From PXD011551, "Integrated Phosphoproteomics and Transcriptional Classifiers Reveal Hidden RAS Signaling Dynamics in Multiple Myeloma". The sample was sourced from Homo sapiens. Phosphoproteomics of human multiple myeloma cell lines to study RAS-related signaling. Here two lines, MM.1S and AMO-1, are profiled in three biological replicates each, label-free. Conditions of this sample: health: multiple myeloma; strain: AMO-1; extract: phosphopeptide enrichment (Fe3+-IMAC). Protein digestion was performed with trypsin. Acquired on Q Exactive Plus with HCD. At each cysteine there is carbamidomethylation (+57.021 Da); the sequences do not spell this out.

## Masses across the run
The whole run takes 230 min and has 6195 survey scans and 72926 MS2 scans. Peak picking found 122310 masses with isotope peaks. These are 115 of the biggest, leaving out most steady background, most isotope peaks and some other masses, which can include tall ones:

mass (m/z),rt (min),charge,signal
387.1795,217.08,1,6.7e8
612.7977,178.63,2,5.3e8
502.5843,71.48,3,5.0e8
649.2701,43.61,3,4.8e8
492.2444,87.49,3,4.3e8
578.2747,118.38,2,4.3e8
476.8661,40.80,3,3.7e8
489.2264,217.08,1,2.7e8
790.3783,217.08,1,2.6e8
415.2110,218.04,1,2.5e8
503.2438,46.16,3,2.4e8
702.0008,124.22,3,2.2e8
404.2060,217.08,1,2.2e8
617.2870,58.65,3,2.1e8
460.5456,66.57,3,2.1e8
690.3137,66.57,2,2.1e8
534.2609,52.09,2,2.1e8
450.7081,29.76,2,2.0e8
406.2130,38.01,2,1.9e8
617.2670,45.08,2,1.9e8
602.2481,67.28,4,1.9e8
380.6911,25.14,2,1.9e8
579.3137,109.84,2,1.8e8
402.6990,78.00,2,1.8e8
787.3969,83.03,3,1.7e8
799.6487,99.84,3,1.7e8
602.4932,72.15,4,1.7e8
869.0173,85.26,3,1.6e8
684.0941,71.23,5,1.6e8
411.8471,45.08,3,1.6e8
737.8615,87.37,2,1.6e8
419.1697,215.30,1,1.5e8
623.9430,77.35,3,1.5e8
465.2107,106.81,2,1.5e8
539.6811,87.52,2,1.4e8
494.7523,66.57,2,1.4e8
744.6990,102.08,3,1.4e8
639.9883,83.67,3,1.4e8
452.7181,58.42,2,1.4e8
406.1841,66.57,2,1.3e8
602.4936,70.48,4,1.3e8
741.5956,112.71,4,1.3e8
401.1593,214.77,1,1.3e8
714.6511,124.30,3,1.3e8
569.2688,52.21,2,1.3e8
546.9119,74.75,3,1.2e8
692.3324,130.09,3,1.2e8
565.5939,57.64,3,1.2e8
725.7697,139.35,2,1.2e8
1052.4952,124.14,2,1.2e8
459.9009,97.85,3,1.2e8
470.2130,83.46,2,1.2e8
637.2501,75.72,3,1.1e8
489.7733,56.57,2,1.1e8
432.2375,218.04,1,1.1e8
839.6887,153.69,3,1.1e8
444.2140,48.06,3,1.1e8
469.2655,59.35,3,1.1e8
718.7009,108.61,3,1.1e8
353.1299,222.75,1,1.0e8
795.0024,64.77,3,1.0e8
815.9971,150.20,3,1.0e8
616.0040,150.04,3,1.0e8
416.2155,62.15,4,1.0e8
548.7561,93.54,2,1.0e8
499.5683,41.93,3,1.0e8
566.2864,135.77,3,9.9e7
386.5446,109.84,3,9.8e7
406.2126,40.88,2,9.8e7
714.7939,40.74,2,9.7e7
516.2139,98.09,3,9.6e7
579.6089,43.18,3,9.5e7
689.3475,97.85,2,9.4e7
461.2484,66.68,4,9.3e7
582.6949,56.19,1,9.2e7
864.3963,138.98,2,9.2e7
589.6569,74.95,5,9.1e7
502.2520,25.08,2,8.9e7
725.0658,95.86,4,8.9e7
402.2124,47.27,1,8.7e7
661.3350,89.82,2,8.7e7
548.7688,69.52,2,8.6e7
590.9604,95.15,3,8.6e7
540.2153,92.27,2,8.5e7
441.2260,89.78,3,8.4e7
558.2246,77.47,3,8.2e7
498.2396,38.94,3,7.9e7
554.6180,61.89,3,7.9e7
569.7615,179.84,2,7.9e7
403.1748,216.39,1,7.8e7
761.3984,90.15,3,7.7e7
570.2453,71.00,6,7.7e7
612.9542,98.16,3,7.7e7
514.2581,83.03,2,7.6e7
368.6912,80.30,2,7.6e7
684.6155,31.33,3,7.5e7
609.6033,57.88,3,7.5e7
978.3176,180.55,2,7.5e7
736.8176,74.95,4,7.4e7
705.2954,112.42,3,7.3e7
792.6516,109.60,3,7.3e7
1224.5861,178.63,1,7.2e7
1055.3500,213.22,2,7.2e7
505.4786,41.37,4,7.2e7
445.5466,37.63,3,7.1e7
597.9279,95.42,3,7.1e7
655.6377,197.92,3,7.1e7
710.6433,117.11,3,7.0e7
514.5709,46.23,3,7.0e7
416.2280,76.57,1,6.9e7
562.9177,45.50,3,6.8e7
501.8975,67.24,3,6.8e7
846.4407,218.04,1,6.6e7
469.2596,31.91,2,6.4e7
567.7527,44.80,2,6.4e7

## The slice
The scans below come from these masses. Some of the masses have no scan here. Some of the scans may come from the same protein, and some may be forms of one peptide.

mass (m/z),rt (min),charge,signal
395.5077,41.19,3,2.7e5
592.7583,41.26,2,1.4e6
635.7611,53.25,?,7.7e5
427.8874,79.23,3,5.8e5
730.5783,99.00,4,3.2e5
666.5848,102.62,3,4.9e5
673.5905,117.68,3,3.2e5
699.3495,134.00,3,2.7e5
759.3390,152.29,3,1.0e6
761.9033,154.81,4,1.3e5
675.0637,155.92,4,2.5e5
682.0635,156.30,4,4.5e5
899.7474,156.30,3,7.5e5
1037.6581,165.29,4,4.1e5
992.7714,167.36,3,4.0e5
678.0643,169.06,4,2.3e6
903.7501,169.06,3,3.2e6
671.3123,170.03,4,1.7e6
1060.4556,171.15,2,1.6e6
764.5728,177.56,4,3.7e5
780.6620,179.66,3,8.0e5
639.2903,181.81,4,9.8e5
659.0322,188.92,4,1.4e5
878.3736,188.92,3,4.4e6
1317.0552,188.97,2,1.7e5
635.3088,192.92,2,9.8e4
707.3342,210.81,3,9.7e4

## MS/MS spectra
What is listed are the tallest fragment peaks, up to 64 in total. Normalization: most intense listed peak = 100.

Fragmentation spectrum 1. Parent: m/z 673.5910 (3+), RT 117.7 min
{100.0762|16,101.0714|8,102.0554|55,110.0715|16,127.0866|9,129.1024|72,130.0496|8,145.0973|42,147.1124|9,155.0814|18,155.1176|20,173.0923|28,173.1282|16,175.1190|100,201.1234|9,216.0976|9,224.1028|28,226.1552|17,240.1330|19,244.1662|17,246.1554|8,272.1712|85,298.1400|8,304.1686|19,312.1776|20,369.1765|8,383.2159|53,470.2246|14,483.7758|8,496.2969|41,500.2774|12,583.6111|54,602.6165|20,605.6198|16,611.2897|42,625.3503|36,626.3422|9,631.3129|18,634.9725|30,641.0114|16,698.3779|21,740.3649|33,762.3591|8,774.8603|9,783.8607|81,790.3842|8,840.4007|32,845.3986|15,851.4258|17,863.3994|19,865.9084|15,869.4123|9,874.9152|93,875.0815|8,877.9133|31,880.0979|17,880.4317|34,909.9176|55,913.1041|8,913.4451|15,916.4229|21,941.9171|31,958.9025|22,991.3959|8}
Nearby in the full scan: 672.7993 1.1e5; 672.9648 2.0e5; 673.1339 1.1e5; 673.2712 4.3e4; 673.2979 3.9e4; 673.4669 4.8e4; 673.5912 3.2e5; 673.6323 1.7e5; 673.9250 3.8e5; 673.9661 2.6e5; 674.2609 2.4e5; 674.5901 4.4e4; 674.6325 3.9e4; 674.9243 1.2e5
Peptide: no confident match

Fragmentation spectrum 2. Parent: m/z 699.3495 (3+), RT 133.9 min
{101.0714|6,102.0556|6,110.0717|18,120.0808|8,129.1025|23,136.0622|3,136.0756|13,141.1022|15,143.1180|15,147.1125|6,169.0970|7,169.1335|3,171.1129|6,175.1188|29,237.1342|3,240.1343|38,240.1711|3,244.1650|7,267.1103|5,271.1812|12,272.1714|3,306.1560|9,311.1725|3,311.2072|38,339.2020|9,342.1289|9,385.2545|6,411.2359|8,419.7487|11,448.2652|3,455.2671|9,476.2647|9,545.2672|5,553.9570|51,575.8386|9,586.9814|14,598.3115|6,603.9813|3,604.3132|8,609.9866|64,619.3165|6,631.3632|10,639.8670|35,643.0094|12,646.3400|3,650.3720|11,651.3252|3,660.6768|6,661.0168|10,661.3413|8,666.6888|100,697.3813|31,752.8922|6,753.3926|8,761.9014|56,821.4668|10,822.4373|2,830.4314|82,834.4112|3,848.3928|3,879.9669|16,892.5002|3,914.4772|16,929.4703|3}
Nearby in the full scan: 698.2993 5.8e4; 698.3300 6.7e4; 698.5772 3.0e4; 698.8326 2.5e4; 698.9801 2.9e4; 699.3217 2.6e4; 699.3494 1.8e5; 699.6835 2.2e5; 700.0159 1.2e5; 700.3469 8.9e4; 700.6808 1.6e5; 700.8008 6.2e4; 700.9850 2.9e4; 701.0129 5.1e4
Peptide: AVS[Phospho]VHEDQLQAPAERPLR
Match confidence: 99%
Peak labels: 175.1188 = y1+; 385.2545 = y3+; 271.1812 = y4++; 419.7487 = y7++; 455.2671 = y8++; 575.8386 = y10++; 639.8670 = y11++; 697.3813 = y12++; 761.9014 = y13++; 830.4314 = y14++; 879.9669 = y15++; 586.9814 = y15+++; 171.1129 = b2+; 821.4668 = y7-NH3+; 411.2359 = y7-NH3++; 892.5002 = y8-NH3+; 752.8922 = y13-H2O++; 753.3926 = y13-NH3++; 914.4772 = y16-H3PO4++; 240.1343 = b3-H3PO4+; 339.2020 = b4-H3PO4+; 476.2647 = b5-H3PO4+; 848.3928 = b8-H3PO4+; 545.2672 = b10-H3PO4++; 143.1180 = a2+; 666.6888 = precursor-H3PO4+++; 141.1022 = int(AP-CO); 169.0970 = int(AP); 237.1342 = int(VH); 267.1103 = int(HE); 101.0714 = imm Q; 102.0556 = imm E; 110.0717 = imm H

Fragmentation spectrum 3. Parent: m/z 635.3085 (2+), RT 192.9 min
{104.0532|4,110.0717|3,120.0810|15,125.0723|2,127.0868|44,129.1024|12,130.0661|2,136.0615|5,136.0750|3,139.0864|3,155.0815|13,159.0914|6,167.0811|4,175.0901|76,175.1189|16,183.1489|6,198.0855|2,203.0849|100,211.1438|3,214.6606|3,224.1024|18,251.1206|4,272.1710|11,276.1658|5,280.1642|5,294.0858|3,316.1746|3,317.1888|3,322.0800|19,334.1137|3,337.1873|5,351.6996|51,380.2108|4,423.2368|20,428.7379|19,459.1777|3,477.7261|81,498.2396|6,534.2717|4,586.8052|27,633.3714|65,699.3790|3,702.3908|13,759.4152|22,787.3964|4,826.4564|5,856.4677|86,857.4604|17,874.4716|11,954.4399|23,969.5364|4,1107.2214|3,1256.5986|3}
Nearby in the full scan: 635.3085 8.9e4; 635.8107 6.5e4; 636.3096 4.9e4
Peptide: AMLPGS[Phospho]PLFTR
Match confidence: 99%
Peak labels: 175.1189 = y1+; 276.1658 = y2+; 423.2368 = y3+; 633.3714 = y5+; 317.1888 = y5++; 954.4399 = y8+; 477.7261 = y8++; 534.2717 = y9++; 203.0849 = b2+; 316.1746 = b3+; 702.3908 = y6-H3PO4+; 351.6996 = y6-H3PO4++; 759.4152 = y7-H3PO4+; 380.2108 = y7-H3PO4++; 856.4677 = y8-H3PO4+; 428.7379 = y8-H3PO4++; 969.5364 = y9-H3PO4+; 175.0901 = a2+; 127.0868 = int(PG-CO); 155.0815 = int(PG); 183.1489 = int(LP-CO); 211.1438 = int(LP); 322.0800 = int(PGS[Phospho]); 104.0532 = imm M; 120.0810 = imm F

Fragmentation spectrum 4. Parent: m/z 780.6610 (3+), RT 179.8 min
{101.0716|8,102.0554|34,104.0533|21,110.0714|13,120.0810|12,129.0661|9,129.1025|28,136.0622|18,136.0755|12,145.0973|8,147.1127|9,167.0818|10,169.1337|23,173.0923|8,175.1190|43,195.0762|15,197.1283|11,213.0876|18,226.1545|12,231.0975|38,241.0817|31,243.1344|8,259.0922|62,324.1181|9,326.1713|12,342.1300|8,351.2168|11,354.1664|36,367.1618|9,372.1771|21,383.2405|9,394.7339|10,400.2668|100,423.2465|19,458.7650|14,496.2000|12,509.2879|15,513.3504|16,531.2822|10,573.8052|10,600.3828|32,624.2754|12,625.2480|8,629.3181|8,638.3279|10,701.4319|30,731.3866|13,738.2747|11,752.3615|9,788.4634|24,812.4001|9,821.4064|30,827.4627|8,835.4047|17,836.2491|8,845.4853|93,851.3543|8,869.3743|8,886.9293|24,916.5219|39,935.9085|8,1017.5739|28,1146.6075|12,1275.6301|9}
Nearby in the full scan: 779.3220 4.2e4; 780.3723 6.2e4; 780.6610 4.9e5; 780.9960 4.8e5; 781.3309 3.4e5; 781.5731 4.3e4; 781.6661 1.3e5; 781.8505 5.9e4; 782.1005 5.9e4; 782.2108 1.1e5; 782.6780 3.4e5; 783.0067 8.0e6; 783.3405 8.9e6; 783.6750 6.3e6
Peptide: EELMS[Phospho]S[Phospho]DLEETAGSTSIPKR
Match confidence: 99%
Peak labels: 175.1190 = y1+; 400.2668 = y3+; 513.3504 = y4+; 600.3828 = y5+; 701.4319 = y6+; 351.2168 = y6++; 788.4634 = y7+; 394.7339 = y7++; 845.4853 = y8+; 423.2465 = y8++; 916.5219 = y9+; 458.7650 = y9++; 1017.5739 = y10+; 509.2879 = y10++; 1146.6075 = y11+; 573.8052 = y11++; 638.3279 = y12++; 259.0922 = b2+; 372.1771 = b3+; 383.2405 = y3-NH3+; 629.3181 = y12-H2O++; 935.9085 = y17-H3PO4++; 241.0817 = b2-H2O+; 354.1664 = b3-H2O+; 102.0554 = a1+; 231.0975 = a2+; 101.0716 = int(AG-CO); 129.0661 = int(AG); 145.0973 = int(TA-CO); 173.0923 = int(TA); 226.1545 = int(PK); 243.1344 = int(EL); 104.0533 = imm M

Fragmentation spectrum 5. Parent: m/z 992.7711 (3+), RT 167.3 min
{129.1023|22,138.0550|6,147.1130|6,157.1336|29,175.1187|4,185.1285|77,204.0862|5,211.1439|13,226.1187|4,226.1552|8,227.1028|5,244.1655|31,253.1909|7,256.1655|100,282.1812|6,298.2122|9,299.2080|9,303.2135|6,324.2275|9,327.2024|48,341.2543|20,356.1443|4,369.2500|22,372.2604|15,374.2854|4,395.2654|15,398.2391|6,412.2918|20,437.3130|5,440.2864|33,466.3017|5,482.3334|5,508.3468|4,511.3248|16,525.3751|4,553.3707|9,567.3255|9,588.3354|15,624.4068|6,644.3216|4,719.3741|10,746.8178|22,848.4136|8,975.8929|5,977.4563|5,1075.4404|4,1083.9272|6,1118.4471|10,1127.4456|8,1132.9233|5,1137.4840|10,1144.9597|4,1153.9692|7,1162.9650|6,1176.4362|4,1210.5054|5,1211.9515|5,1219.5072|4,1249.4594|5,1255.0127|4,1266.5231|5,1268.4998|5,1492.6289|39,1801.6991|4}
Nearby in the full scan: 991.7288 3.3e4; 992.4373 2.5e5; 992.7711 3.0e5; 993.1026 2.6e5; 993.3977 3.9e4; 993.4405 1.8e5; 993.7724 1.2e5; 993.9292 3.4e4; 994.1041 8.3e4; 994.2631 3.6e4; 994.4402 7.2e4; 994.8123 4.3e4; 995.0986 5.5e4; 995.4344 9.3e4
Peptide: LAALALASSENS[Phospho]SSTPEECEEMSEKPK via the M+1 peak
Match confidence: 25%
Also possible: LAALALASSENSSST[Phospho]PEECEEMSEKPK via the M+1 peak - 25%; LAALALASSENSS[Phospho]STPEECEEMSEKPK via the M+1 peak - 20%; LAALALASS[Phospho]ENSSSTPEECEEMSEKPK via the M+1 peak - 15%
Peak labels (best match): 147.1130 = y1+; 244.1655 = y2+; 372.2604 = y3+; 588.3354 = y5+; 719.3741 = y6+; 848.4136 = y7+; 977.4563 = y8+; 1137.4840 = y9+; 1266.5231 = y10+; 1492.6289 = y12+; 746.8178 = y12++; 1132.9233 = y19++; 1268.4998 = y22++; 185.1285 = b2+; 256.1655 = b3+; 369.2500 = b4+; 440.2864 = b5+; 553.3707 = b6+; 624.4068 = b7+; 129.1023 = y1-H2O+; 226.1552 = y2-H2O+; 157.1336 = a2+; 341.2543 = a4+; 412.2918 = a5+; 525.3751 = a6+; 227.1028 = int(PE); 298.2122 = int(LAL); 327.2024 = int(AALA); 356.1443 = int(PEE)

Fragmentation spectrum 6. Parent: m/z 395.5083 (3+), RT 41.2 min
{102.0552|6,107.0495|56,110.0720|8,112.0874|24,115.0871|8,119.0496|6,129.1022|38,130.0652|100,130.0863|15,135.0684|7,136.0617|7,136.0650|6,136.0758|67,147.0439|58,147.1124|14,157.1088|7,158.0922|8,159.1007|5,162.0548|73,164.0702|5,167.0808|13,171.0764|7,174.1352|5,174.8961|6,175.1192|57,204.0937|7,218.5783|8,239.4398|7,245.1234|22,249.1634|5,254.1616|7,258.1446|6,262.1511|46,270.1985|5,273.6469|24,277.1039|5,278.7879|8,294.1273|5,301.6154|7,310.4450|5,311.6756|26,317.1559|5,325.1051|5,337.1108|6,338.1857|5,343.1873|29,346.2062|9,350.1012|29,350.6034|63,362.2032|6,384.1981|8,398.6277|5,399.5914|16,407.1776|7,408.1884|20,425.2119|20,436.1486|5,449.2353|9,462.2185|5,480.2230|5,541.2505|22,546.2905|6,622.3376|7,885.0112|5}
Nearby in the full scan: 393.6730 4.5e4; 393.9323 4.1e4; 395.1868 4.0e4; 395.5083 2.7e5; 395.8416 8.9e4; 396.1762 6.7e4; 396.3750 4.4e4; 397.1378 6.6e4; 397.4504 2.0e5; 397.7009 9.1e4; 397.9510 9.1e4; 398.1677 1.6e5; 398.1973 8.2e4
Peptide: RWS[Phospho]EPSSQK
Match confidence: 90%
Peak labels: 147.1124 = y1+; 362.2032 = y3+; 449.2353 = y4+; 546.2905 = y5+; 273.6469 = y5++; 343.1873 = b2+; 129.1022 = y1-H2O+; 130.0863 = y1-NH3+; 258.1446 = y2-NH3+; 541.2505 = b4-H3PO4+; 102.0552 = imm E; 112.0874 = imm R-NH3

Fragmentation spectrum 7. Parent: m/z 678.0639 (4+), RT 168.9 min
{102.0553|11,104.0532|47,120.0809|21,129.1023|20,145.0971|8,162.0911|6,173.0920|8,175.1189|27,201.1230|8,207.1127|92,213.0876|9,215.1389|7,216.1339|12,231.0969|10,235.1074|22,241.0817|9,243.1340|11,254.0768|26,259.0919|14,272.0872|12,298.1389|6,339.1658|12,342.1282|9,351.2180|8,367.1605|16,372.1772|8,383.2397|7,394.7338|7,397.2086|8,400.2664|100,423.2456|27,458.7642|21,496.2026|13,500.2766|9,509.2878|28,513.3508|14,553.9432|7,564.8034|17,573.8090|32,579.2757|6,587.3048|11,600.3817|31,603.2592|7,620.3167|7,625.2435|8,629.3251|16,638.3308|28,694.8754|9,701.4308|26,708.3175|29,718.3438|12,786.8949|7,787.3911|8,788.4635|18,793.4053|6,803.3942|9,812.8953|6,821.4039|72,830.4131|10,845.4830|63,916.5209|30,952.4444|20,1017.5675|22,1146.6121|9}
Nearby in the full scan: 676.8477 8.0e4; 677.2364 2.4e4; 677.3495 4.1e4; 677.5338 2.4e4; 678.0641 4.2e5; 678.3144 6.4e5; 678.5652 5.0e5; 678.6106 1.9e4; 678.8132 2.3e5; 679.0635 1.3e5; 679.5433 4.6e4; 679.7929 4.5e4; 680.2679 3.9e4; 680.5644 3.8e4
Relative to scan 4, this peptide measures about 369.27 Da heavier. The peaks in common include scan 4's y8++, y9+, y9++, y10+, y10++, y11+, y11++ and y12++.
Peptide: SFSKEELMSS[Phospho]DLEETAGSTSIPKR
Match confidence: 90%
Also possible: SFSKEELMS[Phospho]SDLEETAGSTSIPKR - 5%
Peak labels (best match): 175.1189 = y1+; 400.2664 = y3+; 513.3508 = y4+; 600.3817 = y5+; 701.4308 = y6+; 351.2180 = y6++; 788.4635 = y7+; 394.7338 = y7++; 845.4830 = y8+; 423.2456 = y8++; 916.5209 = y9+; 458.7642 = y9++; 1017.5675 = y10+; 509.2878 = y10++; 1146.6121 = y11+; 573.8090 = y11++; 638.3308 = y12++; 694.8754 = y13++; 235.1074 = b2+; 579.2757 = b5+; 708.3175 = b6+; 821.4039 = b7+; 952.4444 = b8+; 383.2397 = y3-NH3+; 564.8034 = y11-H2O++; 629.3251 = y12-H2O++; 786.8949 = y15-H3PO4++; 830.4131 = y16-H3PO4++; 803.3942 = b7-H2O+; 207.1127 = a2+; 793.4053 = a7+; 145.0971 = int(TA-CO); 173.0920 = int(TA); 201.1230 = int(SI); 213.0876 = int(ET-H2O); 215.1389 = int(EL-CO); 216.1339 = int(SK); 231.0969 = int(ET); 241.0817 = int(EE-H2O); 243.1340 = int(EL); 259.0919 = int(EE); 372.1772 = int(EEL); 102.0553 = imm E; 104.0532 = imm M; 120.0809 = imm F; 787.3911 = y15-H3PO4++ isotope

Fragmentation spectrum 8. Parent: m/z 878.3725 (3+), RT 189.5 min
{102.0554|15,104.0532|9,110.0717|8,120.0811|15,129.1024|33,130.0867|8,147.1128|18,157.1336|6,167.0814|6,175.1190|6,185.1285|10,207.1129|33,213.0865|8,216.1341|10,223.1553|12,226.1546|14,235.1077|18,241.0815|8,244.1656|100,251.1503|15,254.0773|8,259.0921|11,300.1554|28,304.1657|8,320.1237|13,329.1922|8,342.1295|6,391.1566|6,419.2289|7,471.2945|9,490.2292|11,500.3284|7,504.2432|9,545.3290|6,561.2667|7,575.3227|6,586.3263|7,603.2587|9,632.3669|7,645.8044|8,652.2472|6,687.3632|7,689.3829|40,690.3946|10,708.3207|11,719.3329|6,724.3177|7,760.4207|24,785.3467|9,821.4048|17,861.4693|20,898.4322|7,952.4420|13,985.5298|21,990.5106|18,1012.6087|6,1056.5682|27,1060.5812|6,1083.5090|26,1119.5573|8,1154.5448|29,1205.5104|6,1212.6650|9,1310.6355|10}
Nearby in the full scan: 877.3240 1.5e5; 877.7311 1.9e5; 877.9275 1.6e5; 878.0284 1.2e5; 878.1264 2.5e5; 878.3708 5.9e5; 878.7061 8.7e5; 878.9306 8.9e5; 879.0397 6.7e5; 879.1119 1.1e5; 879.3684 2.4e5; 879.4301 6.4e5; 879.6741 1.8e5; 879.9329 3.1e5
Against scan 7, the neutral mass is about 76.13 Da lighter. The peaks in common include that scan's b2+, b6+, b7+ and b8+.
Peptide: SFSKEELMS[Phospho]S[Phospho]DLEETAGSTSIPK
Match confidence: 99%
Peak labels: 147.1128 = y1+; 244.1656 = y2+; 545.3290 = y5+; 632.3669 = y6+; 689.3829 = y7+; 760.4207 = y8+; 861.4693 = y9+; 990.5106 = y10+; 1119.5573 = y11+; 235.1077 = b2+; 708.3207 = b6+; 821.4048 = b7+; 952.4420 = b8+; 129.1024 = y1-H2O+; 130.0867 = y1-NH3+; 226.1546 = y2-H2O+; 561.2667 = b5-H2O+; 652.2472 = b11-H3PO4++; 207.1129 = a2+; 216.1341 = int(SK); 241.0815 = int(EE-H2O); 259.0921 = int(EE); 102.0554 = imm E; 104.0532 = imm M; 120.0811 = imm F

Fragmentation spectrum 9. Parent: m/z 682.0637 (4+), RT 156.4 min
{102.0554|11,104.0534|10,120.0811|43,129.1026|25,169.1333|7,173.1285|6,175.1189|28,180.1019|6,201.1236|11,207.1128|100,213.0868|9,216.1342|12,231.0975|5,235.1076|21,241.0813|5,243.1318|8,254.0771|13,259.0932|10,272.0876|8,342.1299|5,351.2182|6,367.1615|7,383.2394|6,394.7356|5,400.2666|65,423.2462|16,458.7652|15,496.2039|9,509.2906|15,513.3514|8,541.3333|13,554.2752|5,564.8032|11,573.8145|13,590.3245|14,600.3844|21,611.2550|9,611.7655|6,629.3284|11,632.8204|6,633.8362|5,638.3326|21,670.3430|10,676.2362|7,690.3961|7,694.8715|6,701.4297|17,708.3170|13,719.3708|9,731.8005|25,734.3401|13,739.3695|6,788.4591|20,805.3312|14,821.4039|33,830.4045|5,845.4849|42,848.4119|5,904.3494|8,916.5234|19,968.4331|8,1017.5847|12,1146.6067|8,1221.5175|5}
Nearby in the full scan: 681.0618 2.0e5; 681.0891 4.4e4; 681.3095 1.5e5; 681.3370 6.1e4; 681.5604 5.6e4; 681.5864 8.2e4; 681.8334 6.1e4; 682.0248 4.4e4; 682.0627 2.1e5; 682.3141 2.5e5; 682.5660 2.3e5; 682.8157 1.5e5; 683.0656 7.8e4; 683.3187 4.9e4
Relative to scan 7, the neutral mass is about 16.00 Da heavier. Shared peaks include scan 7's y8++, y9+, y9++, y10++, y11+, y11++, y12++ and y13++. Shifted by that mass: scan 7's b8+ to 968.4331.
Peptide: SFSKEELM[Oxidation]S[Phospho]SDLEETAGSTSIPKR
Match confidence: 50%
Also possible: SFSKEELM[Oxidation]SS[Phospho]DLEETAGSTSIPKR - 45%
Peak labels (best match): 175.1189 = y1+; 400.2666 = y3+; 513.3514 = y4+; 600.3844 = y5+; 701.4297 = y6+; 351.2182 = y6++; 788.4591 = y7+; 394.7356 = y7++; 845.4849 = y8+; 423.2462 = y8++; 916.5234 = y9+; 458.7652 = y9++; 509.2906 = y10++; 1146.6067 = y11+; 573.8145 = y11++; 638.3326 = y12++; 694.8715 = y13++; 235.1076 = b2+; 708.3170 = b6+; 821.4039 = b7+; 968.4331 = b8+; 383.2394 = y3-NH3+; 564.8032 = y11-H2O++; 629.3284 = y12-H2O++; 830.4045 = y16-H3PO4++; 207.1128 = a2+; 173.1285 = int(SI-CO); 201.1236 = int(SI); 213.0868 = int(ET-H2O); 216.1342 = int(SK); 231.0975 = int(ET); 241.0813 = int(EE-H2O); 243.1318 = int(EL); 259.0932 = int(EE); 102.0554 = imm E; 104.0534 = imm M; 120.0811 = imm F

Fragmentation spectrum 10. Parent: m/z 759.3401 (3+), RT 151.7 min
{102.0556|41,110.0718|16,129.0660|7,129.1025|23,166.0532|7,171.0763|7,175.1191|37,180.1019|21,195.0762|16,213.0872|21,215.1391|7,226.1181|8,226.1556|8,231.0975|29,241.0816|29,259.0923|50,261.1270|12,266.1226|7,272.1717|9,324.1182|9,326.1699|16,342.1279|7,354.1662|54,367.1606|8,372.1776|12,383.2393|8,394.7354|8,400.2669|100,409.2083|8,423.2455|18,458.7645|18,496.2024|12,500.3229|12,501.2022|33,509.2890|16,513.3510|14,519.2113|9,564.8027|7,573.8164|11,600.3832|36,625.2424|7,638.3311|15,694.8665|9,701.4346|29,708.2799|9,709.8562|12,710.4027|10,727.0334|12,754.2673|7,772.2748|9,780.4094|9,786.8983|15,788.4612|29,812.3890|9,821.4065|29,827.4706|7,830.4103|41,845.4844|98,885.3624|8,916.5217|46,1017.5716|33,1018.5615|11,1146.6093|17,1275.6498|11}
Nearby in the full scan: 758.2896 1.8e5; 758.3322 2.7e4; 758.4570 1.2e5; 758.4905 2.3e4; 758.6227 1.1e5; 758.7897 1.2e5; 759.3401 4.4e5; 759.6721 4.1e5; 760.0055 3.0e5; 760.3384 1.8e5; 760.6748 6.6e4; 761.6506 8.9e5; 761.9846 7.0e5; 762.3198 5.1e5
Compared with scan 4, this peptide measures about 63.96 Da lighter. Shared peaks include that scan's y8+, y8++, y9+, y9++, y10+, y10++, y11+ and y12++.
Peptide: EELM[Oxidation]SS[Phospho]DLEETAGSTSIPKR
Match confidence: 95%
Peak labels: 175.1191 = y1+; 400.2669 = y3+; 513.3510 = y4+; 600.3832 = y5+; 701.4346 = y6+; 788.4612 = y7+; 394.7354 = y7++; 845.4844 = y8+; 423.2455 = y8++; 916.5217 = y9+; 458.7645 = y9++; 1017.5716 = y10+; 509.2890 = y10++; 1146.6093 = y11+; 1275.6498 = y12+; 638.3311 = y12++; 694.8665 = y13++; 259.0923 = b2+; 372.1776 = b3+; 519.2113 = b4+; 383.2393 = y3-NH3+; 827.4706 = y8-H2O+; 564.8027 = y11-H2O++; 786.8983 = y15-H3PO4++; 830.4103 = y16-H3PO4++; 241.0816 = b2-H2O+; 354.1662 = b3-H2O+; 501.2022 = b4-H2O+; 102.0556 = a1+; 231.0975 = a2+; 129.0660 = int(AG); 226.1556 = int(PK); 261.1270 = int(LM[Oxidation])

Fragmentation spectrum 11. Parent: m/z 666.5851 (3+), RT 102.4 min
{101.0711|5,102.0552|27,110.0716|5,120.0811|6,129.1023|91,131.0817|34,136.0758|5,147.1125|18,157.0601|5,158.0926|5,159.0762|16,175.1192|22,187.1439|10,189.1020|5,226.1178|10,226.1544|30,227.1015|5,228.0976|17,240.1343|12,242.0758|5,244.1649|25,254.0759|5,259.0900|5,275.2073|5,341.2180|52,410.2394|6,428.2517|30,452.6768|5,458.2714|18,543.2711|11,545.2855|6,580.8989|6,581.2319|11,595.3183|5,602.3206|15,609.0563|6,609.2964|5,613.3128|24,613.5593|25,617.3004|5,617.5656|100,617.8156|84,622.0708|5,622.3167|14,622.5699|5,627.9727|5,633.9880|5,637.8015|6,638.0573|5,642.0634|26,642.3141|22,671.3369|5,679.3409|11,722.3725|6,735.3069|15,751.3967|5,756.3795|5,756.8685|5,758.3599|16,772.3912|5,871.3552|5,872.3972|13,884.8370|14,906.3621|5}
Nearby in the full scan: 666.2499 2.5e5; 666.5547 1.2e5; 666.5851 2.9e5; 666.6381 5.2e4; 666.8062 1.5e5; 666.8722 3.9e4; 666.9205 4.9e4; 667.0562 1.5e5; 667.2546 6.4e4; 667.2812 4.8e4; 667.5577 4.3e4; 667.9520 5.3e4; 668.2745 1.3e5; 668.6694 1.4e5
Peptide: unknown

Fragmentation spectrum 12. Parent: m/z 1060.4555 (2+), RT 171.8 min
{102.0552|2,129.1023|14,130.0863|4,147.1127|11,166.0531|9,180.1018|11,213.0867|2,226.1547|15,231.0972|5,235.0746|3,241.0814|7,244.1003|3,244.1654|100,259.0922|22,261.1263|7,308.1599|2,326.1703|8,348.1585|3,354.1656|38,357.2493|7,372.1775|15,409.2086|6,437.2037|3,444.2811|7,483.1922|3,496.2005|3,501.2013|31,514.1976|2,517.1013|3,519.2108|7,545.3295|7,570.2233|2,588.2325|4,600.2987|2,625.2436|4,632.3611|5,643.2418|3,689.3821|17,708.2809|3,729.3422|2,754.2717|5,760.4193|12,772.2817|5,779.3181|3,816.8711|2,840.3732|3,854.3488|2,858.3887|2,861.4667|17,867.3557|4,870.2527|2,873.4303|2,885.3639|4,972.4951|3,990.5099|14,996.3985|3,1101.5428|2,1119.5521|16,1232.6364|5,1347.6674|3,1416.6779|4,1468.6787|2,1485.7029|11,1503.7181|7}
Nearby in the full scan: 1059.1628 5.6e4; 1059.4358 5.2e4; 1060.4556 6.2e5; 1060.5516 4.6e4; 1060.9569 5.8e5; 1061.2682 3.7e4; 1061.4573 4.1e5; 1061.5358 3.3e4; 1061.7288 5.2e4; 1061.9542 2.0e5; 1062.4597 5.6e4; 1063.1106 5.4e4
Compared with scan 10, the neutral mass is about 156.10 Da lighter. The peaks in common include scan 10's b2+, b3+ and b4+. Moved by the same mass: scan 10's y3+ to 244.1654 (y2+ here), y4+ to 357.2493 (y3+ here), y5+ to 444.2811 (y4+ here), y6+ to 545.3295 (y5+ here), y7+ to 632.3611 (y6+ here).
Peptide: EELM[Oxidation]SS[Phospho]DLEETAGSTSIPK
Match confidence: 60%
Also possible: EELM[Oxidation]S[Phospho]SDLEETAGSTSIPK - 40%
Peak labels (best match): 147.1127 = y1+; 244.1654 = y2+; 357.2493 = y3+; 444.2811 = y4+; 545.3295 = y5+; 632.3611 = y6+; 689.3821 = y7+; 760.4193 = y8+; 861.4667 = y9+; 990.5099 = y10+; 1119.5521 = y11+; 1232.6364 = y12+; 1347.6674 = y13+; 259.0922 = b2+; 372.1775 = b3+; 519.2108 = b4+; 129.1023 = y1-H2O+; 130.0863 = y1-NH3+; 226.1547 = y2-H2O+; 972.4951 = y10-H2O+; 1101.5428 = y11-H2O+; 1416.6779 = y14-H3PO4+; 1503.7181 = y15-H3PO4+; 241.0814 = b2-H2O+; 354.1656 = b3-H2O+; 501.2013 = b4-H2O+; 588.2325 = b5-H2O+; 870.2527 = b7-H2O+; 102.0552 = a1+; 231.0972 = a2+; 235.0746 = int(M[Oxidation]S); 261.1263 = int(LM[Oxidation]); 348.1585 = int(LM[Oxidation]S); 517.1013 = int(M[Oxidation]SS[Phospho]D)

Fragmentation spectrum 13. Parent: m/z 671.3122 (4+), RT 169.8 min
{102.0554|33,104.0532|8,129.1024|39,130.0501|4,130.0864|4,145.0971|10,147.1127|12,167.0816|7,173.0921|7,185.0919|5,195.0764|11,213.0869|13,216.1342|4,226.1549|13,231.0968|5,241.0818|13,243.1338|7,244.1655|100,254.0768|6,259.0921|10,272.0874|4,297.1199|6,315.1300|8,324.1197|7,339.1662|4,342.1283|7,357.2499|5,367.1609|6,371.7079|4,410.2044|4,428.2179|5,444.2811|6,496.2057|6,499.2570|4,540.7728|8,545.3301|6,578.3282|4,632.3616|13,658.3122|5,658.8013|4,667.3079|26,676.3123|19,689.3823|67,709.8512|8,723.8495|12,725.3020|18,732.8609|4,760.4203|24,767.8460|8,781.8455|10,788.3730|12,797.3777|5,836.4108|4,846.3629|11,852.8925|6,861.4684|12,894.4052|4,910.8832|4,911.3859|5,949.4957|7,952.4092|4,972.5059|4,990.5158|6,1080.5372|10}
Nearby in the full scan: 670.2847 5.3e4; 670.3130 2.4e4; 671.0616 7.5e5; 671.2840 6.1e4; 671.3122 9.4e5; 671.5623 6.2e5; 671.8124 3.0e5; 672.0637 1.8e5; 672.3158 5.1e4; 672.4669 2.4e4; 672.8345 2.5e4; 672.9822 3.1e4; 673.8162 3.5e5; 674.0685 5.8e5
Peptide: KSFSKEELMS[Phospho]SDLEETAGSTSIPK via the M+1 peak
Match confidence: 65%
Also possible: KSFSKEELMSS[Phospho]DLEETAGSTSIPK via the M+1 peak - 30%
Peak labels (best match): 147.1127 = y1+; 244.1655 = y2+; 357.2499 = y3+; 444.2811 = y4+; 545.3301 = y5+; 632.3616 = y6+; 689.3823 = y7+; 760.4203 = y8+; 861.4684 = y9+; 990.5158 = y10+; 216.1342 = b2+; 578.3282 = b5+; 836.4108 = b7+; 949.4957 = b8+; 1080.5372 = b9+; 540.7728 = b9++; 725.3020 = b12++; 781.8455 = b13++; 846.3629 = b14++; 910.8832 = b15++; 129.1024 = y1-H2O+; 130.0864 = y1-NH3+; 226.1549 = y2-H2O+; 371.7079 = y8-H2O++; 972.5059 = y10-H2O+; 676.3123 = b12-H3PO4++; 732.8609 = b13-H3PO4++; 797.3777 = b14-H3PO4++; 952.4092 = b16-H2O++; 145.0971 = int(TA-CO); 173.0921 = int(TA); 213.0869 = int(ET-H2O); 231.0968 = int(ET); 241.0818 = int(EE-H2O); 243.1338 = int(EL); 259.0921 = int(EE); 102.0554 = imm E; 104.0532 = imm M; 911.3859 = b15++ isotope

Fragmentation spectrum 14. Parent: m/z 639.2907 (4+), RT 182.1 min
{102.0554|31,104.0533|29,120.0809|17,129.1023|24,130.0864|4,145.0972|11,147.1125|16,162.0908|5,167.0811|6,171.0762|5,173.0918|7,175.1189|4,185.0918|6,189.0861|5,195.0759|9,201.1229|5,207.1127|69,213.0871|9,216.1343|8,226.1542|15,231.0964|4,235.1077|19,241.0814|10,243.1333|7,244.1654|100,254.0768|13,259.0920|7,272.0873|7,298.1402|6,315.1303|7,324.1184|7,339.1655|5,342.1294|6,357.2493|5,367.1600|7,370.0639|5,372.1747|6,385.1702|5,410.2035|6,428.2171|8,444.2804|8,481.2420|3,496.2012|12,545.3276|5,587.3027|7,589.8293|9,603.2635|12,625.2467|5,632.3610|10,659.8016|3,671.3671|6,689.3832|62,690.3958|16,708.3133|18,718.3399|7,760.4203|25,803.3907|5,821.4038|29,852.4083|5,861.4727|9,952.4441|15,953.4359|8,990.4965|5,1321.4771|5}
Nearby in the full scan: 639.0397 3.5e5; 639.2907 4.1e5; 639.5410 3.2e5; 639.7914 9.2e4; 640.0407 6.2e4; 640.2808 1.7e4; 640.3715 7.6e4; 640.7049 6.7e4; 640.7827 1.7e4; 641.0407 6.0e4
Peptide: SFSKEELMSS[Phospho]DLEETAGSTSIPK via the M+1 peak
Match confidence: 60%
Also possible: SFSKEELMS[Phospho]SDLEETAGSTSIPK via the M+1 peak - 35%
Peak labels (best match): 147.1125 = y1+; 244.1654 = y2+; 357.2493 = y3+; 444.2804 = y4+; 545.3276 = y5+; 632.3610 = y6+; 689.3832 = y7+; 760.4203 = y8+; 861.4727 = y9+; 235.1077 = b2+; 708.3133 = b6+; 821.4038 = b7+; 952.4441 = b8+; 129.1023 = y1-H2O+; 130.0864 = y1-NH3+; 226.1542 = y2-H2O+; 671.3671 = y7-H2O+; 803.3907 = b7-H2O+; 207.1127 = a2+; 145.0972 = int(TA-CO); 171.0762 = int(ST-H2O); 173.0918 = int(TA); 189.0861 = int(ST); 201.1229 = int(SI); 213.0871 = int(ET-H2O); 216.1343 = int(SK); 231.0964 = int(ET); 241.0814 = int(EE-H2O); 243.1333 = int(EL); 259.0920 = int(EE); 370.0639 = int(SS[Phospho]D); 372.1747 = int(EEL); 102.0554 = imm E; 104.0533 = imm M; 120.0809 = imm F

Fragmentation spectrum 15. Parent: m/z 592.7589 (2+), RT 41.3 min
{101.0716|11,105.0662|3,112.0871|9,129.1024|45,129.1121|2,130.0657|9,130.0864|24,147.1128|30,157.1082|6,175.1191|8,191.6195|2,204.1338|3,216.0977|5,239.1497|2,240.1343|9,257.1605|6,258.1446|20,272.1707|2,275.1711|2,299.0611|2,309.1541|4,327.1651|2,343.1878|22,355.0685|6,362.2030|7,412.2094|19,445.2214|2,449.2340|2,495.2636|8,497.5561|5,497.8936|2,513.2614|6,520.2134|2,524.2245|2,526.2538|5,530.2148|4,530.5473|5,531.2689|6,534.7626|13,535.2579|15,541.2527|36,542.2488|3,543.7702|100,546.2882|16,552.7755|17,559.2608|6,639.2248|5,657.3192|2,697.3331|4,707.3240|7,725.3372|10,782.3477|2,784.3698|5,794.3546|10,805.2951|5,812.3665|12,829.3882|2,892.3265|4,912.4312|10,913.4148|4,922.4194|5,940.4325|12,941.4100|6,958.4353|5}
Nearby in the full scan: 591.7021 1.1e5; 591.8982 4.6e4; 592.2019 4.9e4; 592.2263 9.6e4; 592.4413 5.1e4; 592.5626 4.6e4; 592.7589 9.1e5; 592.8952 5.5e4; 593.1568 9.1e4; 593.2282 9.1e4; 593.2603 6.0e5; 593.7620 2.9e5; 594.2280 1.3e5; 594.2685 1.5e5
The same neutral mass as scan 6, in a different charge state and at about the same time. Shared peaks include scan 6's b2+, y1+, y3+, y4+ and y5+.
Peptide: RWS[Phospho]EPSSQK
Match confidence: 99%
Peak labels: 147.1128 = y1+; 275.1711 = y2+; 362.2030 = y3+; 449.2340 = y4+; 546.2882 = y5+; 343.1878 = b2+; 639.2248 = b4+; 129.1024 = y1-H2O+; 130.0864 = y1-NH3+; 257.1605 = y2-H2O+; 258.1446 = y2-NH3+; 657.3192 = y6-H2O+; 412.2094 = b3-H3PO4+; 541.2527 = b4-H3PO4+; 725.3372 = b6-H3PO4+; 805.2951 = b6-H2O+; 812.3665 = b7-H3PO4+; 892.3265 = b7-H2O+; 940.4325 = b8-H3PO4+; 129.1121 = a1+; 543.7702 = precursor-H3PO4++; 216.0977 = int(SQ); 101.0716 = imm Q; 112.0871 = imm R-NH3

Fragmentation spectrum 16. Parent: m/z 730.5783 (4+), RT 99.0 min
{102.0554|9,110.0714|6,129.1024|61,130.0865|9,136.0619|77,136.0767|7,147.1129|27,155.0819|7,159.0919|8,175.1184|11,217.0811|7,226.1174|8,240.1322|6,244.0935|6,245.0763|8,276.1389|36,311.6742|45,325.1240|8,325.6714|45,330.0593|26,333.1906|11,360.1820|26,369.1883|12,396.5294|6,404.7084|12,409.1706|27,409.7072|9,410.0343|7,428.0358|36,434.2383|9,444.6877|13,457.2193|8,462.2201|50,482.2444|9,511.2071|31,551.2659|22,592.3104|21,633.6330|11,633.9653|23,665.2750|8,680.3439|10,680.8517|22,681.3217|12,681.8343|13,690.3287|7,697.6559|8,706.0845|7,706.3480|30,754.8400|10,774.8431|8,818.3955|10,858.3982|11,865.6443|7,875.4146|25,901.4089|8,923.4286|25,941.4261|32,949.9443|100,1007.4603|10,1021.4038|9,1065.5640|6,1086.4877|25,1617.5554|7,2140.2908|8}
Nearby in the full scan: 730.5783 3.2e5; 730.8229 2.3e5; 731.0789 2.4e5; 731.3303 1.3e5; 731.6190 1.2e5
Peptide: SRTHS[Phospho]VSADPSCRPGPGSQGPESATWK
Match confidence: 85%
Also possible: S[Phospho]RTHSVSADPSCRPGPGSQGPESATWK - 5%
Peak labels (best match): 147.1129 = y1+; 333.1906 = y2+; 434.2383 = y3+; 592.3104 = y5+; 818.3955 = y7+; 409.7072 = y7++; 875.4146 = y8+; 901.4089 = y17++; 949.9443 = y18++; 633.6330 = y18+++; 1007.4603 = y19++; 1086.4877 = y21++; 482.2444 = b4+; 325.1240 = b5++; 1021.4038 = b9+; 511.2071 = b9++; 129.1024 = y1-H2O+; 130.0865 = y1-NH3+; 858.3982 = y8-NH3+; 941.4261 = y18-NH3++; 551.2659 = b5-H3PO4+; 276.1389 = b5-H3PO4++; 325.6714 = b6-H3PO4++; 369.1883 = b7-H3PO4++; 409.1706 = b7-H2O++; 404.7084 = b8-H3PO4++; 444.6877 = b8-H2O++; 923.4286 = b9-H3PO4+; 462.2201 = b9-H3PO4++; 706.0845 = precursor-H3PO4++++; 155.0819 = int(PG); 217.0811 = int(ES); 102.0554 = imm E; 110.0714 = imm H; 159.0919 = imm W; 633.9653 = y18+++ isotope

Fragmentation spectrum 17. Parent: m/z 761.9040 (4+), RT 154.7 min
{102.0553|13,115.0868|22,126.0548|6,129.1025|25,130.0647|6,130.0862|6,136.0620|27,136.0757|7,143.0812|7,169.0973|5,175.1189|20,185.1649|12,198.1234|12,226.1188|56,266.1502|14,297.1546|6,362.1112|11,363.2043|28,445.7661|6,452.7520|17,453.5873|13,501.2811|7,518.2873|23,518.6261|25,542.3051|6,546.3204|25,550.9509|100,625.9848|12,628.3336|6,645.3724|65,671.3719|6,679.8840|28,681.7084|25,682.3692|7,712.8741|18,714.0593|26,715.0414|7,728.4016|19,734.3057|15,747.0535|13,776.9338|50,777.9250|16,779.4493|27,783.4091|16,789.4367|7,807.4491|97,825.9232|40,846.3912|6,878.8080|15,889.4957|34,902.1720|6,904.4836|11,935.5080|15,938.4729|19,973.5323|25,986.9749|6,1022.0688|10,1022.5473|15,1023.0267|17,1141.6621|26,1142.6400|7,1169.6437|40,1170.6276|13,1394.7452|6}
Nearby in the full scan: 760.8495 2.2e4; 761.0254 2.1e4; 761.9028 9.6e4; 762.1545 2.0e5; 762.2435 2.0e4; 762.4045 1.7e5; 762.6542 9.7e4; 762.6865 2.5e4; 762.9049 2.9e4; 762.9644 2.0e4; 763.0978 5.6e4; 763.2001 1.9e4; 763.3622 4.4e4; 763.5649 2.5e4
Peptide: AATAARPPAPPPAPQPPS[Phospho]PTPSPPRPTLAR
Match confidence: 90%
Peak labels: 175.1189 = y1+; 546.3204 = y10++; 645.3724 = y12++; 825.9232 = y15++; 550.9509 = y15+++; 938.4729 = y17++; 625.9848 = y17+++; 143.0812 = b2+; 542.3051 = b6+; 807.4491 = b9+; 452.7520 = b10++; 501.2811 = b11++; 1169.6437 = b13+; 1394.7452 = b15+; 445.7661 = y8-NH3++; 679.8840 = y13-H3PO4++; 728.4016 = y14-H3PO4++; 776.9338 = y15-H3PO4++; 889.4957 = y17-H3PO4++; 973.5323 = y19-H3PO4++; 1022.0688 = y20-H3PO4++; 226.1188 = b3-H2O+; 297.1546 = b4-H2O+; 789.4367 = b9-H2O+; 115.0868 = a2+; 779.4493 = a9+; 169.0973 = int(PA); 266.1502 = int(PPA); 362.1112 = int(PPS[Phospho]); 363.2043 = int(PPAP)

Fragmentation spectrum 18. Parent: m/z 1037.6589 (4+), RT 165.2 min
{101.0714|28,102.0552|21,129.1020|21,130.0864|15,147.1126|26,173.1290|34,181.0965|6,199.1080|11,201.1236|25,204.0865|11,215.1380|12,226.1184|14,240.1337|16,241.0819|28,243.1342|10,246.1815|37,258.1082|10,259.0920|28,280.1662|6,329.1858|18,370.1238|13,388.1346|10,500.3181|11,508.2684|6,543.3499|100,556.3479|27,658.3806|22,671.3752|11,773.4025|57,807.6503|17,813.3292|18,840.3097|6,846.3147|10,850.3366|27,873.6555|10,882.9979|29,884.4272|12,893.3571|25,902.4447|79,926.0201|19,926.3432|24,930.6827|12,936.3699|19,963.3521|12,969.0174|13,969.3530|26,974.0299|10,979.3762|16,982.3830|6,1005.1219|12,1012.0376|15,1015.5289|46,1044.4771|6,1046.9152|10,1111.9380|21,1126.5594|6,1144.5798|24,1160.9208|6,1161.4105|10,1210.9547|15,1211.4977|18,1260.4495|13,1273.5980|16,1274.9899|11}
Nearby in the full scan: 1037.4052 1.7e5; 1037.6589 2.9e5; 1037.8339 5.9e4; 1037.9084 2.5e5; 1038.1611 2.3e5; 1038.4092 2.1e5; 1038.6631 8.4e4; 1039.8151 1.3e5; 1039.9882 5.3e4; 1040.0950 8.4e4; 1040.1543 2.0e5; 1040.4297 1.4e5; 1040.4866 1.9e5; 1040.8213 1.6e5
Peptide: SLQKVDEEDS[Phospho]DEESHHDEMS[Phospho]EQEEELEDDPTVVK via the M+1 peak
Match confidence: 50%
Also possible: SLQKVDEEDSDEES[Phospho]HHDEMS[Phospho]EQEEELEDDPTVVK via the M+1 peak - 30%; SLQKVDEEDS[Phospho]DEES[Phospho]HHDEMSEQEEELEDDPTVVK via the M+1 peak - 20%
Peak labels (best match): 147.1126 = y1+; 246.1815 = y2+; 173.1290 = y3++; 543.3499 = y5+; 658.3806 = y6+; 773.4025 = y7+; 902.4447 = y8+; 1015.5289 = y9+; 508.2684 = y9++; 1144.5798 = y10+; 1273.5980 = y11+; 979.3762 = y24+++; 201.1236 = b2+; 329.1858 = b3+; 556.3479 = b5+; 671.3752 = b6+; 1044.4771 = b9+; 1211.4977 = b10+; 1160.9208 = b19++; 129.1020 = y1-H2O+; 130.0864 = y1-NH3+; 215.1380 = y4-NH3++; 884.4272 = y8-H2O+; 1126.5594 = y10-H2O+; 1111.9380 = b19-H3PO4++; 181.0965 = int(PT-H2O); 199.1080 = int(PT); 241.0819 = int(EE-H2O); 243.1342 = int(EL); 258.1082 = int(EQ); 259.0920 = int(EE); 370.1238 = int(EEE-H2O); 388.1346 = int(EEE); 101.0714 = imm Q; 102.0552 = imm E

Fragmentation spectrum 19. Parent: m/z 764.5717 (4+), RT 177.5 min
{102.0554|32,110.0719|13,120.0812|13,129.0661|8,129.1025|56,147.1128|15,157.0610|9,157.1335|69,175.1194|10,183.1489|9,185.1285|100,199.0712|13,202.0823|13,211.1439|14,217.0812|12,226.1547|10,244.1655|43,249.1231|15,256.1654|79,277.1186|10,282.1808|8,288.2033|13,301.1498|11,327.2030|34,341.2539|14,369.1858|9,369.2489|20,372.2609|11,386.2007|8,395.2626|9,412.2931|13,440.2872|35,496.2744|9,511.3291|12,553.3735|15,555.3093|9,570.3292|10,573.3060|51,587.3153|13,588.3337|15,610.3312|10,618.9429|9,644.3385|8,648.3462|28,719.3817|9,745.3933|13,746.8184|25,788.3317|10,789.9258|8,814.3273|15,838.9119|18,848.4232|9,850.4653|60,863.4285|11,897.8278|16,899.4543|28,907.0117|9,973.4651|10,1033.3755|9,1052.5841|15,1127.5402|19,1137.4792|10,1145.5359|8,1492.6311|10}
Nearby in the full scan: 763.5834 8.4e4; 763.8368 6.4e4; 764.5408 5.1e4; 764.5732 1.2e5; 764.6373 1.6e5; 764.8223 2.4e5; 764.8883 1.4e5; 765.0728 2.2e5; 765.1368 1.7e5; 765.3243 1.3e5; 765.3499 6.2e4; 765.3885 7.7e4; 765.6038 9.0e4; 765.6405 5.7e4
Peptide: LAALALASSENS[Phospho]SST[Phospho]PEECEEMSEKPK
Match confidence: 20%
Also possible: LAALALAS[Phospho]SENSSST[Phospho]PEECEEMSEKPK - 15%; LAALALASS[Phospho]ENSSST[Phospho]PEECEEMSEKPK - 15%; LAALALASSENSSS[Phospho]T[Phospho]PEECEEMSEKPK - 15%
Peak labels (best match): 147.1128 = y1+; 244.1655 = y2+; 372.2609 = y3+; 588.3337 = y5+; 719.3817 = y6+; 848.4232 = y7+; 1492.6311 = y12+; 746.8184 = y12++; 185.1285 = b2+; 256.1654 = b3+; 369.2489 = b4+; 440.2872 = b5+; 553.3735 = b6+; 129.1025 = y1-H2O+; 226.1547 = y2-H2O+; 570.3292 = y5-H2O+; 788.3317 = y13-H3PO4++; 157.1335 = a2+; 341.2539 = a4+; 412.2931 = a5+; 327.2030 = int(AALA); 102.0554 = imm E

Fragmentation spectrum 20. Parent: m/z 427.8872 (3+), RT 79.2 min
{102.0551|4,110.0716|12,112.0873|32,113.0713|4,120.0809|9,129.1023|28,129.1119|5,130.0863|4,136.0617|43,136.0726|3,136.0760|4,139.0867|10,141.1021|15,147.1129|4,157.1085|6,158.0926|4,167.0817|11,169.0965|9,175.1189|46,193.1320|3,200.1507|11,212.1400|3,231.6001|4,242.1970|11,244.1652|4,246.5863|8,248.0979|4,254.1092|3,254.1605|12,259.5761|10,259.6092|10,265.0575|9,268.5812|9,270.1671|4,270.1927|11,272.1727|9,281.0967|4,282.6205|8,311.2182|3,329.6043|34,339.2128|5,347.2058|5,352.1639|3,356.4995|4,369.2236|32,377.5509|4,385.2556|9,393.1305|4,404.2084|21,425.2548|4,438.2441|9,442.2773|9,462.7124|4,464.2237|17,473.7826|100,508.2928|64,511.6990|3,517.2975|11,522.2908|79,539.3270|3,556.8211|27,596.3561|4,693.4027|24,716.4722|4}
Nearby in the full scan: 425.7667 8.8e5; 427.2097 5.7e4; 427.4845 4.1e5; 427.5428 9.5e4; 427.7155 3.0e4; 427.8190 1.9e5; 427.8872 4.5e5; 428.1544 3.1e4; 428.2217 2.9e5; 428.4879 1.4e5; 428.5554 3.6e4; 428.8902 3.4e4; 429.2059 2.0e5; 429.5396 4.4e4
Peptide: APS[Phospho]PRPGPGPLR
Match confidence: 99%
Peak labels: 175.1189 = y1+; 385.2556 = y3+; 193.1320 = y3++; 442.2773 = y4+; 539.3270 = y5+; 270.1671 = y5++; 596.3561 = y6+; 693.4027 = y7+; 347.2058 = y7++; 425.2548 = y8++; 473.7826 = y9++; 404.2084 = y11+++; 169.0965 = b2+; 157.1085 = y1-H2O+; 158.0926 = y1-NH3+; 270.1927 = y2-H2O+; 508.2928 = y10-H3PO4++; 556.8211 = y11-H3PO4++; 141.1021 = a2+; 112.0873 = imm R-NH3; 129.1119 = imm R

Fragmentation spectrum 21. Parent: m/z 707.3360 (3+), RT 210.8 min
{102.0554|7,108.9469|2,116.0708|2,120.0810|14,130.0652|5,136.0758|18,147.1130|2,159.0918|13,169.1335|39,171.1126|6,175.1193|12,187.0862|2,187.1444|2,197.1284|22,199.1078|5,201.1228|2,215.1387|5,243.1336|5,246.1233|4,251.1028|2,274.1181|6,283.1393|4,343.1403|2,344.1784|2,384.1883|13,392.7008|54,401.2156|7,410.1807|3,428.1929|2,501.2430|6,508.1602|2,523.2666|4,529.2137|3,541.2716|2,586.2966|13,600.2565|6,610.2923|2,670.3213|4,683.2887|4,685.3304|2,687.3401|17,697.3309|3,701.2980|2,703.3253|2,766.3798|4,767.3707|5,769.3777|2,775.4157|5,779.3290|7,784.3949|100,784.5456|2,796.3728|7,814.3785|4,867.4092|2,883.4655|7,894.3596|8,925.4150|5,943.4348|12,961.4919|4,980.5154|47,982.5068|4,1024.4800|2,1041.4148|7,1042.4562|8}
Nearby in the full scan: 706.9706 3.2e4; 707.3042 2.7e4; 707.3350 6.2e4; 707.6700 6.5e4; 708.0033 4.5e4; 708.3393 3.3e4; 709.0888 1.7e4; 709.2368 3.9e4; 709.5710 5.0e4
Peptide: SWS[Phospho]WATLEVPVPTGQPER
Match confidence: 85%
Also possible: SWSWAT[Phospho]LEVPVPTGQPER - 5%; S[Phospho]WSWATLEVPVPTGQPER - 5%
Peak labels (best match): 175.1193 = y1+; 401.2156 = y3+; 586.2966 = y5+; 687.3401 = y6+; 344.1784 = y6++; 784.3949 = y7+; 392.7008 = y7++; 883.4655 = y8+; 980.5154 = y9+; 274.1181 = b2+; 1041.4148 = b8+; 384.1883 = y3-NH3+; 670.3213 = y6-NH3+; 766.3798 = y7-H2O+; 767.3707 = y7-NH3+; 343.1403 = b3-H3PO4+; 529.2137 = b4-H3PO4+; 600.2565 = b5-H3PO4+; 701.2980 = b6-H3PO4+; 814.3785 = b7-H3PO4+; 894.3596 = b7-H2O+; 943.4348 = b8-H3PO4+; 246.1233 = a2+; 169.1335 = int(VP-CO); 171.1126 = int(PT-CO); 187.1444 = int(TL-CO); 197.1284 = int(VP); 199.1078 = int(PT); 215.1387 = int(TL); 243.1336 = int(LE); 283.1393 = int(GQP); 102.0554 = imm E; 159.0918 = imm W

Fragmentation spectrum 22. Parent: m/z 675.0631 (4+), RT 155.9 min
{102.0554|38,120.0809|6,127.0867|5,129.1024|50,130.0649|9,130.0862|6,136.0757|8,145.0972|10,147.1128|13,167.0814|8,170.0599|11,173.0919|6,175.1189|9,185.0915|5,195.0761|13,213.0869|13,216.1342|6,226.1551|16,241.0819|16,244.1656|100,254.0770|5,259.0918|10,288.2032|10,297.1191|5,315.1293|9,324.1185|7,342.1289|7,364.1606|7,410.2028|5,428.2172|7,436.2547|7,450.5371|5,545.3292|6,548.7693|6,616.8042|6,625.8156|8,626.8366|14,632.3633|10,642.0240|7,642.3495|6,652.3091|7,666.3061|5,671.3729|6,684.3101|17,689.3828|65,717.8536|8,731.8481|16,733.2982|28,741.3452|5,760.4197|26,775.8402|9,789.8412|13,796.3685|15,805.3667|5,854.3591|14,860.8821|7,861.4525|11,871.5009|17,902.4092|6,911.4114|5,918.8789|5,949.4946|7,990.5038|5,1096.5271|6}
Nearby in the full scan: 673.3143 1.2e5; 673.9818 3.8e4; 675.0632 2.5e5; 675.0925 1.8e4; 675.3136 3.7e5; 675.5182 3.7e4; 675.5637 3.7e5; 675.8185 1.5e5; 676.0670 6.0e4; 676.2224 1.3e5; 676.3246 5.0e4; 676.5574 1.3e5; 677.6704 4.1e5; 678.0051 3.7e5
Compared with scan 8, the neutral mass is about 64.13 Da heavier. Shared peaks include that scan's y1+, y2+, y5+, y6+, y7+, y8+ and y10+.
Peptide: KSFSKEELM[Oxidation]S[Phospho]SDLEETAGSTSIPK
Match confidence: 70%
Also possible: KSFSKEELM[Oxidation]SS[Phospho]DLEETAGSTSIPK - 30%
Peak labels (best match): 147.1128 = y1+; 244.1656 = y2+; 545.3292 = y5+; 632.3633 = y6+; 689.3828 = y7+; 760.4197 = y8+; 990.5038 = y10+; 717.8536 = y14++; 216.1342 = b2+; 949.4946 = b8+; 1096.5271 = b9+; 548.7693 = b9++; 733.2982 = b12++; 789.8412 = b13++; 854.3591 = b14++; 918.8789 = b15++; 129.1024 = y1-H2O+; 130.0862 = y1-NH3+; 226.1551 = y2-H2O+; 671.3729 = y7-H2O+; 410.2028 = b7-NH3++; 684.3101 = b12-H3PO4++; 805.3667 = b14-H3PO4++; 145.0972 = int(TA-CO); 173.0919 = int(TA); 241.0819 = int(EE-H2O); 259.0918 = int(EE); 102.0554 = imm E; 120.0809 = imm F

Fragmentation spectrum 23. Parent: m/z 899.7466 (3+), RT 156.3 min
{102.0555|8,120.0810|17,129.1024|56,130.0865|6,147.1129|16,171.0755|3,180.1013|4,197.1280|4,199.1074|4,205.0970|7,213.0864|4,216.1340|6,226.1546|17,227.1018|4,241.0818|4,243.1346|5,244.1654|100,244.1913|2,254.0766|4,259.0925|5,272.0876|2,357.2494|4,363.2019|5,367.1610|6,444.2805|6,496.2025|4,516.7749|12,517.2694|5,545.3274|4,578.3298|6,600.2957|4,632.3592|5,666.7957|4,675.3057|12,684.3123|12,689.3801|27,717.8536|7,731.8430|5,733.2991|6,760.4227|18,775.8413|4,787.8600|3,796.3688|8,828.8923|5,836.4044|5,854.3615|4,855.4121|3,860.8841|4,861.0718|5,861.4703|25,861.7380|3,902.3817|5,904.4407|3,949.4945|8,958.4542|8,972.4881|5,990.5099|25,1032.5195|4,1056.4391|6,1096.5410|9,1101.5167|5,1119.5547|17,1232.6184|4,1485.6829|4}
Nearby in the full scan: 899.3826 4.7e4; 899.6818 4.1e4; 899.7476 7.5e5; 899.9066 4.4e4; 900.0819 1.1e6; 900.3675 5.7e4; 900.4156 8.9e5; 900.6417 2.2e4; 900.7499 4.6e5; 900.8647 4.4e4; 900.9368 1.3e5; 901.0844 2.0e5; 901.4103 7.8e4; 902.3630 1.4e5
Against scan 8, this peptide measures about 64.12 Da heavier. Shared peaks include that scan's y2+, y5+, y6+, y7+, y8+, y9+, y10+ and y11+.
Peptide: KSFSKEELM[Oxidation]S[Phospho]SDLEETAGSTSIPK
Match confidence: 55%
Also possible: KSFSKEELM[Oxidation]SS[Phospho]DLEETAGSTSIPK - 40%
Peak labels (best match): 147.1129 = y1+; 244.1654 = y2+; 357.2494 = y3+; 444.2805 = y4+; 545.3274 = y5+; 632.3592 = y6+; 689.3801 = y7+; 760.4227 = y8+; 861.4703 = y9+; 990.5099 = y10+; 1119.5547 = y11+; 1232.6184 = y12+; 717.8536 = y14++; 216.1340 = b2+; 363.2019 = b3+; 578.3298 = b5+; 836.4044 = b7+; 949.4945 = b8+; 1096.5410 = b9+; 733.2991 = b12++; 854.3615 = b14++; 129.1024 = y1-H2O+; 130.0865 = y1-NH3+; 226.1546 = y2-H2O+; 972.4881 = y10-H2O+; 199.1074 = b2-NH3+; 684.3123 = b12-H3PO4++; 241.0818 = int(EE-H2O); 243.1346 = int(EL); 259.0925 = int(EE); 102.0555 = imm E; 120.0810 = imm F

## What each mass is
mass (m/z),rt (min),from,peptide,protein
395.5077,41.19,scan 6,RWS[Phospho]EPSSQK,LPIN3
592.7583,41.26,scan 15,RWS[Phospho]EPSSQK,LPIN3
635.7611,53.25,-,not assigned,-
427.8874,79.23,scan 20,APS[Phospho]PRPGPGPLR,PPP1R13L
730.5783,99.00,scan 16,SRTHS[Phospho]VSADPSCRPGPGSQGPESATWK (site uncertain),CARMIL2
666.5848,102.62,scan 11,not assigned,-
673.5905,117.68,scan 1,not assigned,-
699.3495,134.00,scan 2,AVS[Phospho]VHEDQLQAPAERPLR,CARMIL2
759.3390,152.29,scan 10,EELM[Oxidation]SS[Phospho]DLEETAGSTSIPKR,NOP56
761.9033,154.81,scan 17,AATAARPPAPPPAPQPPS[Phospho]PTPSPPRPTLAR,AKT1S1
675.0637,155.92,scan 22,KSFSKEELM[Oxidation]S[Phospho]SDLEETAGSTSIPK (site uncertain),NOP56
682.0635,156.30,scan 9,SFSKEELM[Oxidation]S[Phospho]SDLEETAGSTSIPKR (site uncertain),NOP56
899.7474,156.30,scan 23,KSFSKEELM[Oxidation]S[Phospho]SDLEETAGSTSIPK (site uncertain),NOP56
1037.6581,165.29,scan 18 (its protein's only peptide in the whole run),SLQKVDEEDS[Phospho]DEESHHDEMS[Phospho]EQEEELEDDPTVVK via the M+1 peak (site uncertain),MTRES1 (rests on one peptide)
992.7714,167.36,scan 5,LAALALASSENS[Phospho]SSTPEECEEMSEKPK via the M+1 peak (site uncertain),NOP56
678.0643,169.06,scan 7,SFSKEELMSS[Phospho]DLEETAGSTSIPKR (site uncertain),NOP56
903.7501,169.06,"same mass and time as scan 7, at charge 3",SFSKEELMSS[Phospho]DLEETAGSTSIPKR (site uncertain),NOP56
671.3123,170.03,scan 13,KSFSKEELMS[Phospho]SDLEETAGSTSIPK via the M+1 peak (site uncertain),NOP56
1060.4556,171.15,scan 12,EELM[Oxidation]SS[Phospho]DLEETAGSTSIPK (site uncertain),NOP56
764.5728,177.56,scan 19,LAALALASSENS[Phospho]SST[Phospho]PEECEEMSEKPK (only a guess),"NOP56, if the peptide is right"
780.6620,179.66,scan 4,EELMS[Phospho]S[Phospho]DLEETAGSTSIPKR,NOP56
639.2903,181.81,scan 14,SFSKEELMSS[Phospho]DLEETAGSTSIPK via the M+1 peak (site uncertain),NOP56
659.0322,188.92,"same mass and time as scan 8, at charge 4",SFSKEELMS[Phospho]S[Phospho]DLEETAGSTSIPK,NOP56
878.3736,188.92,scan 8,SFSKEELMS[Phospho]S[Phospho]DLEETAGSTSIPK,NOP56
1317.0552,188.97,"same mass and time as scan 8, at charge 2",SFSKEELMS[Phospho]S[Phospho]DLEETAGSTSIPK,NOP56
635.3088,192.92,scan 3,AMLPGS[Phospho]PLFTR,PPP1R13L
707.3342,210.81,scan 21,SWS[Phospho]WATLEVPVPTGQPER (site uncertain),LPIN3

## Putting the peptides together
- Scans 2 and 16: 2 peptides of Capping protein, Arp2/3 and myosin-I linker protein 2 (CARMIL2, Q6F5E8). These scans cover residues 1264-1290 and 1360-1377 of its 1435 residues.
- Scans 3 and 20: 2 peptides of RelA-associated inhibitor (PPP1R13L, Q8WUF5). These scans cover residues 156-167 and 390-400 of its 828 residues.
- Scans 4, 5, 7, 8, 9, 10, 12, 13, 14, 22 and 23: 6 peptides of Nucleolar protein 56 (NOP56, O00567). These scans cover residues 454-480 and 510-534 of its 594 residues. Scan 19 may belong here too.
- Scans 6, 15 and 21: 2 peptides of Phosphatidate phosphatase LPIN3 (LPIN3, Q9BQK8). These scans cover residues 345-362 and 409-417 of its 851 residues.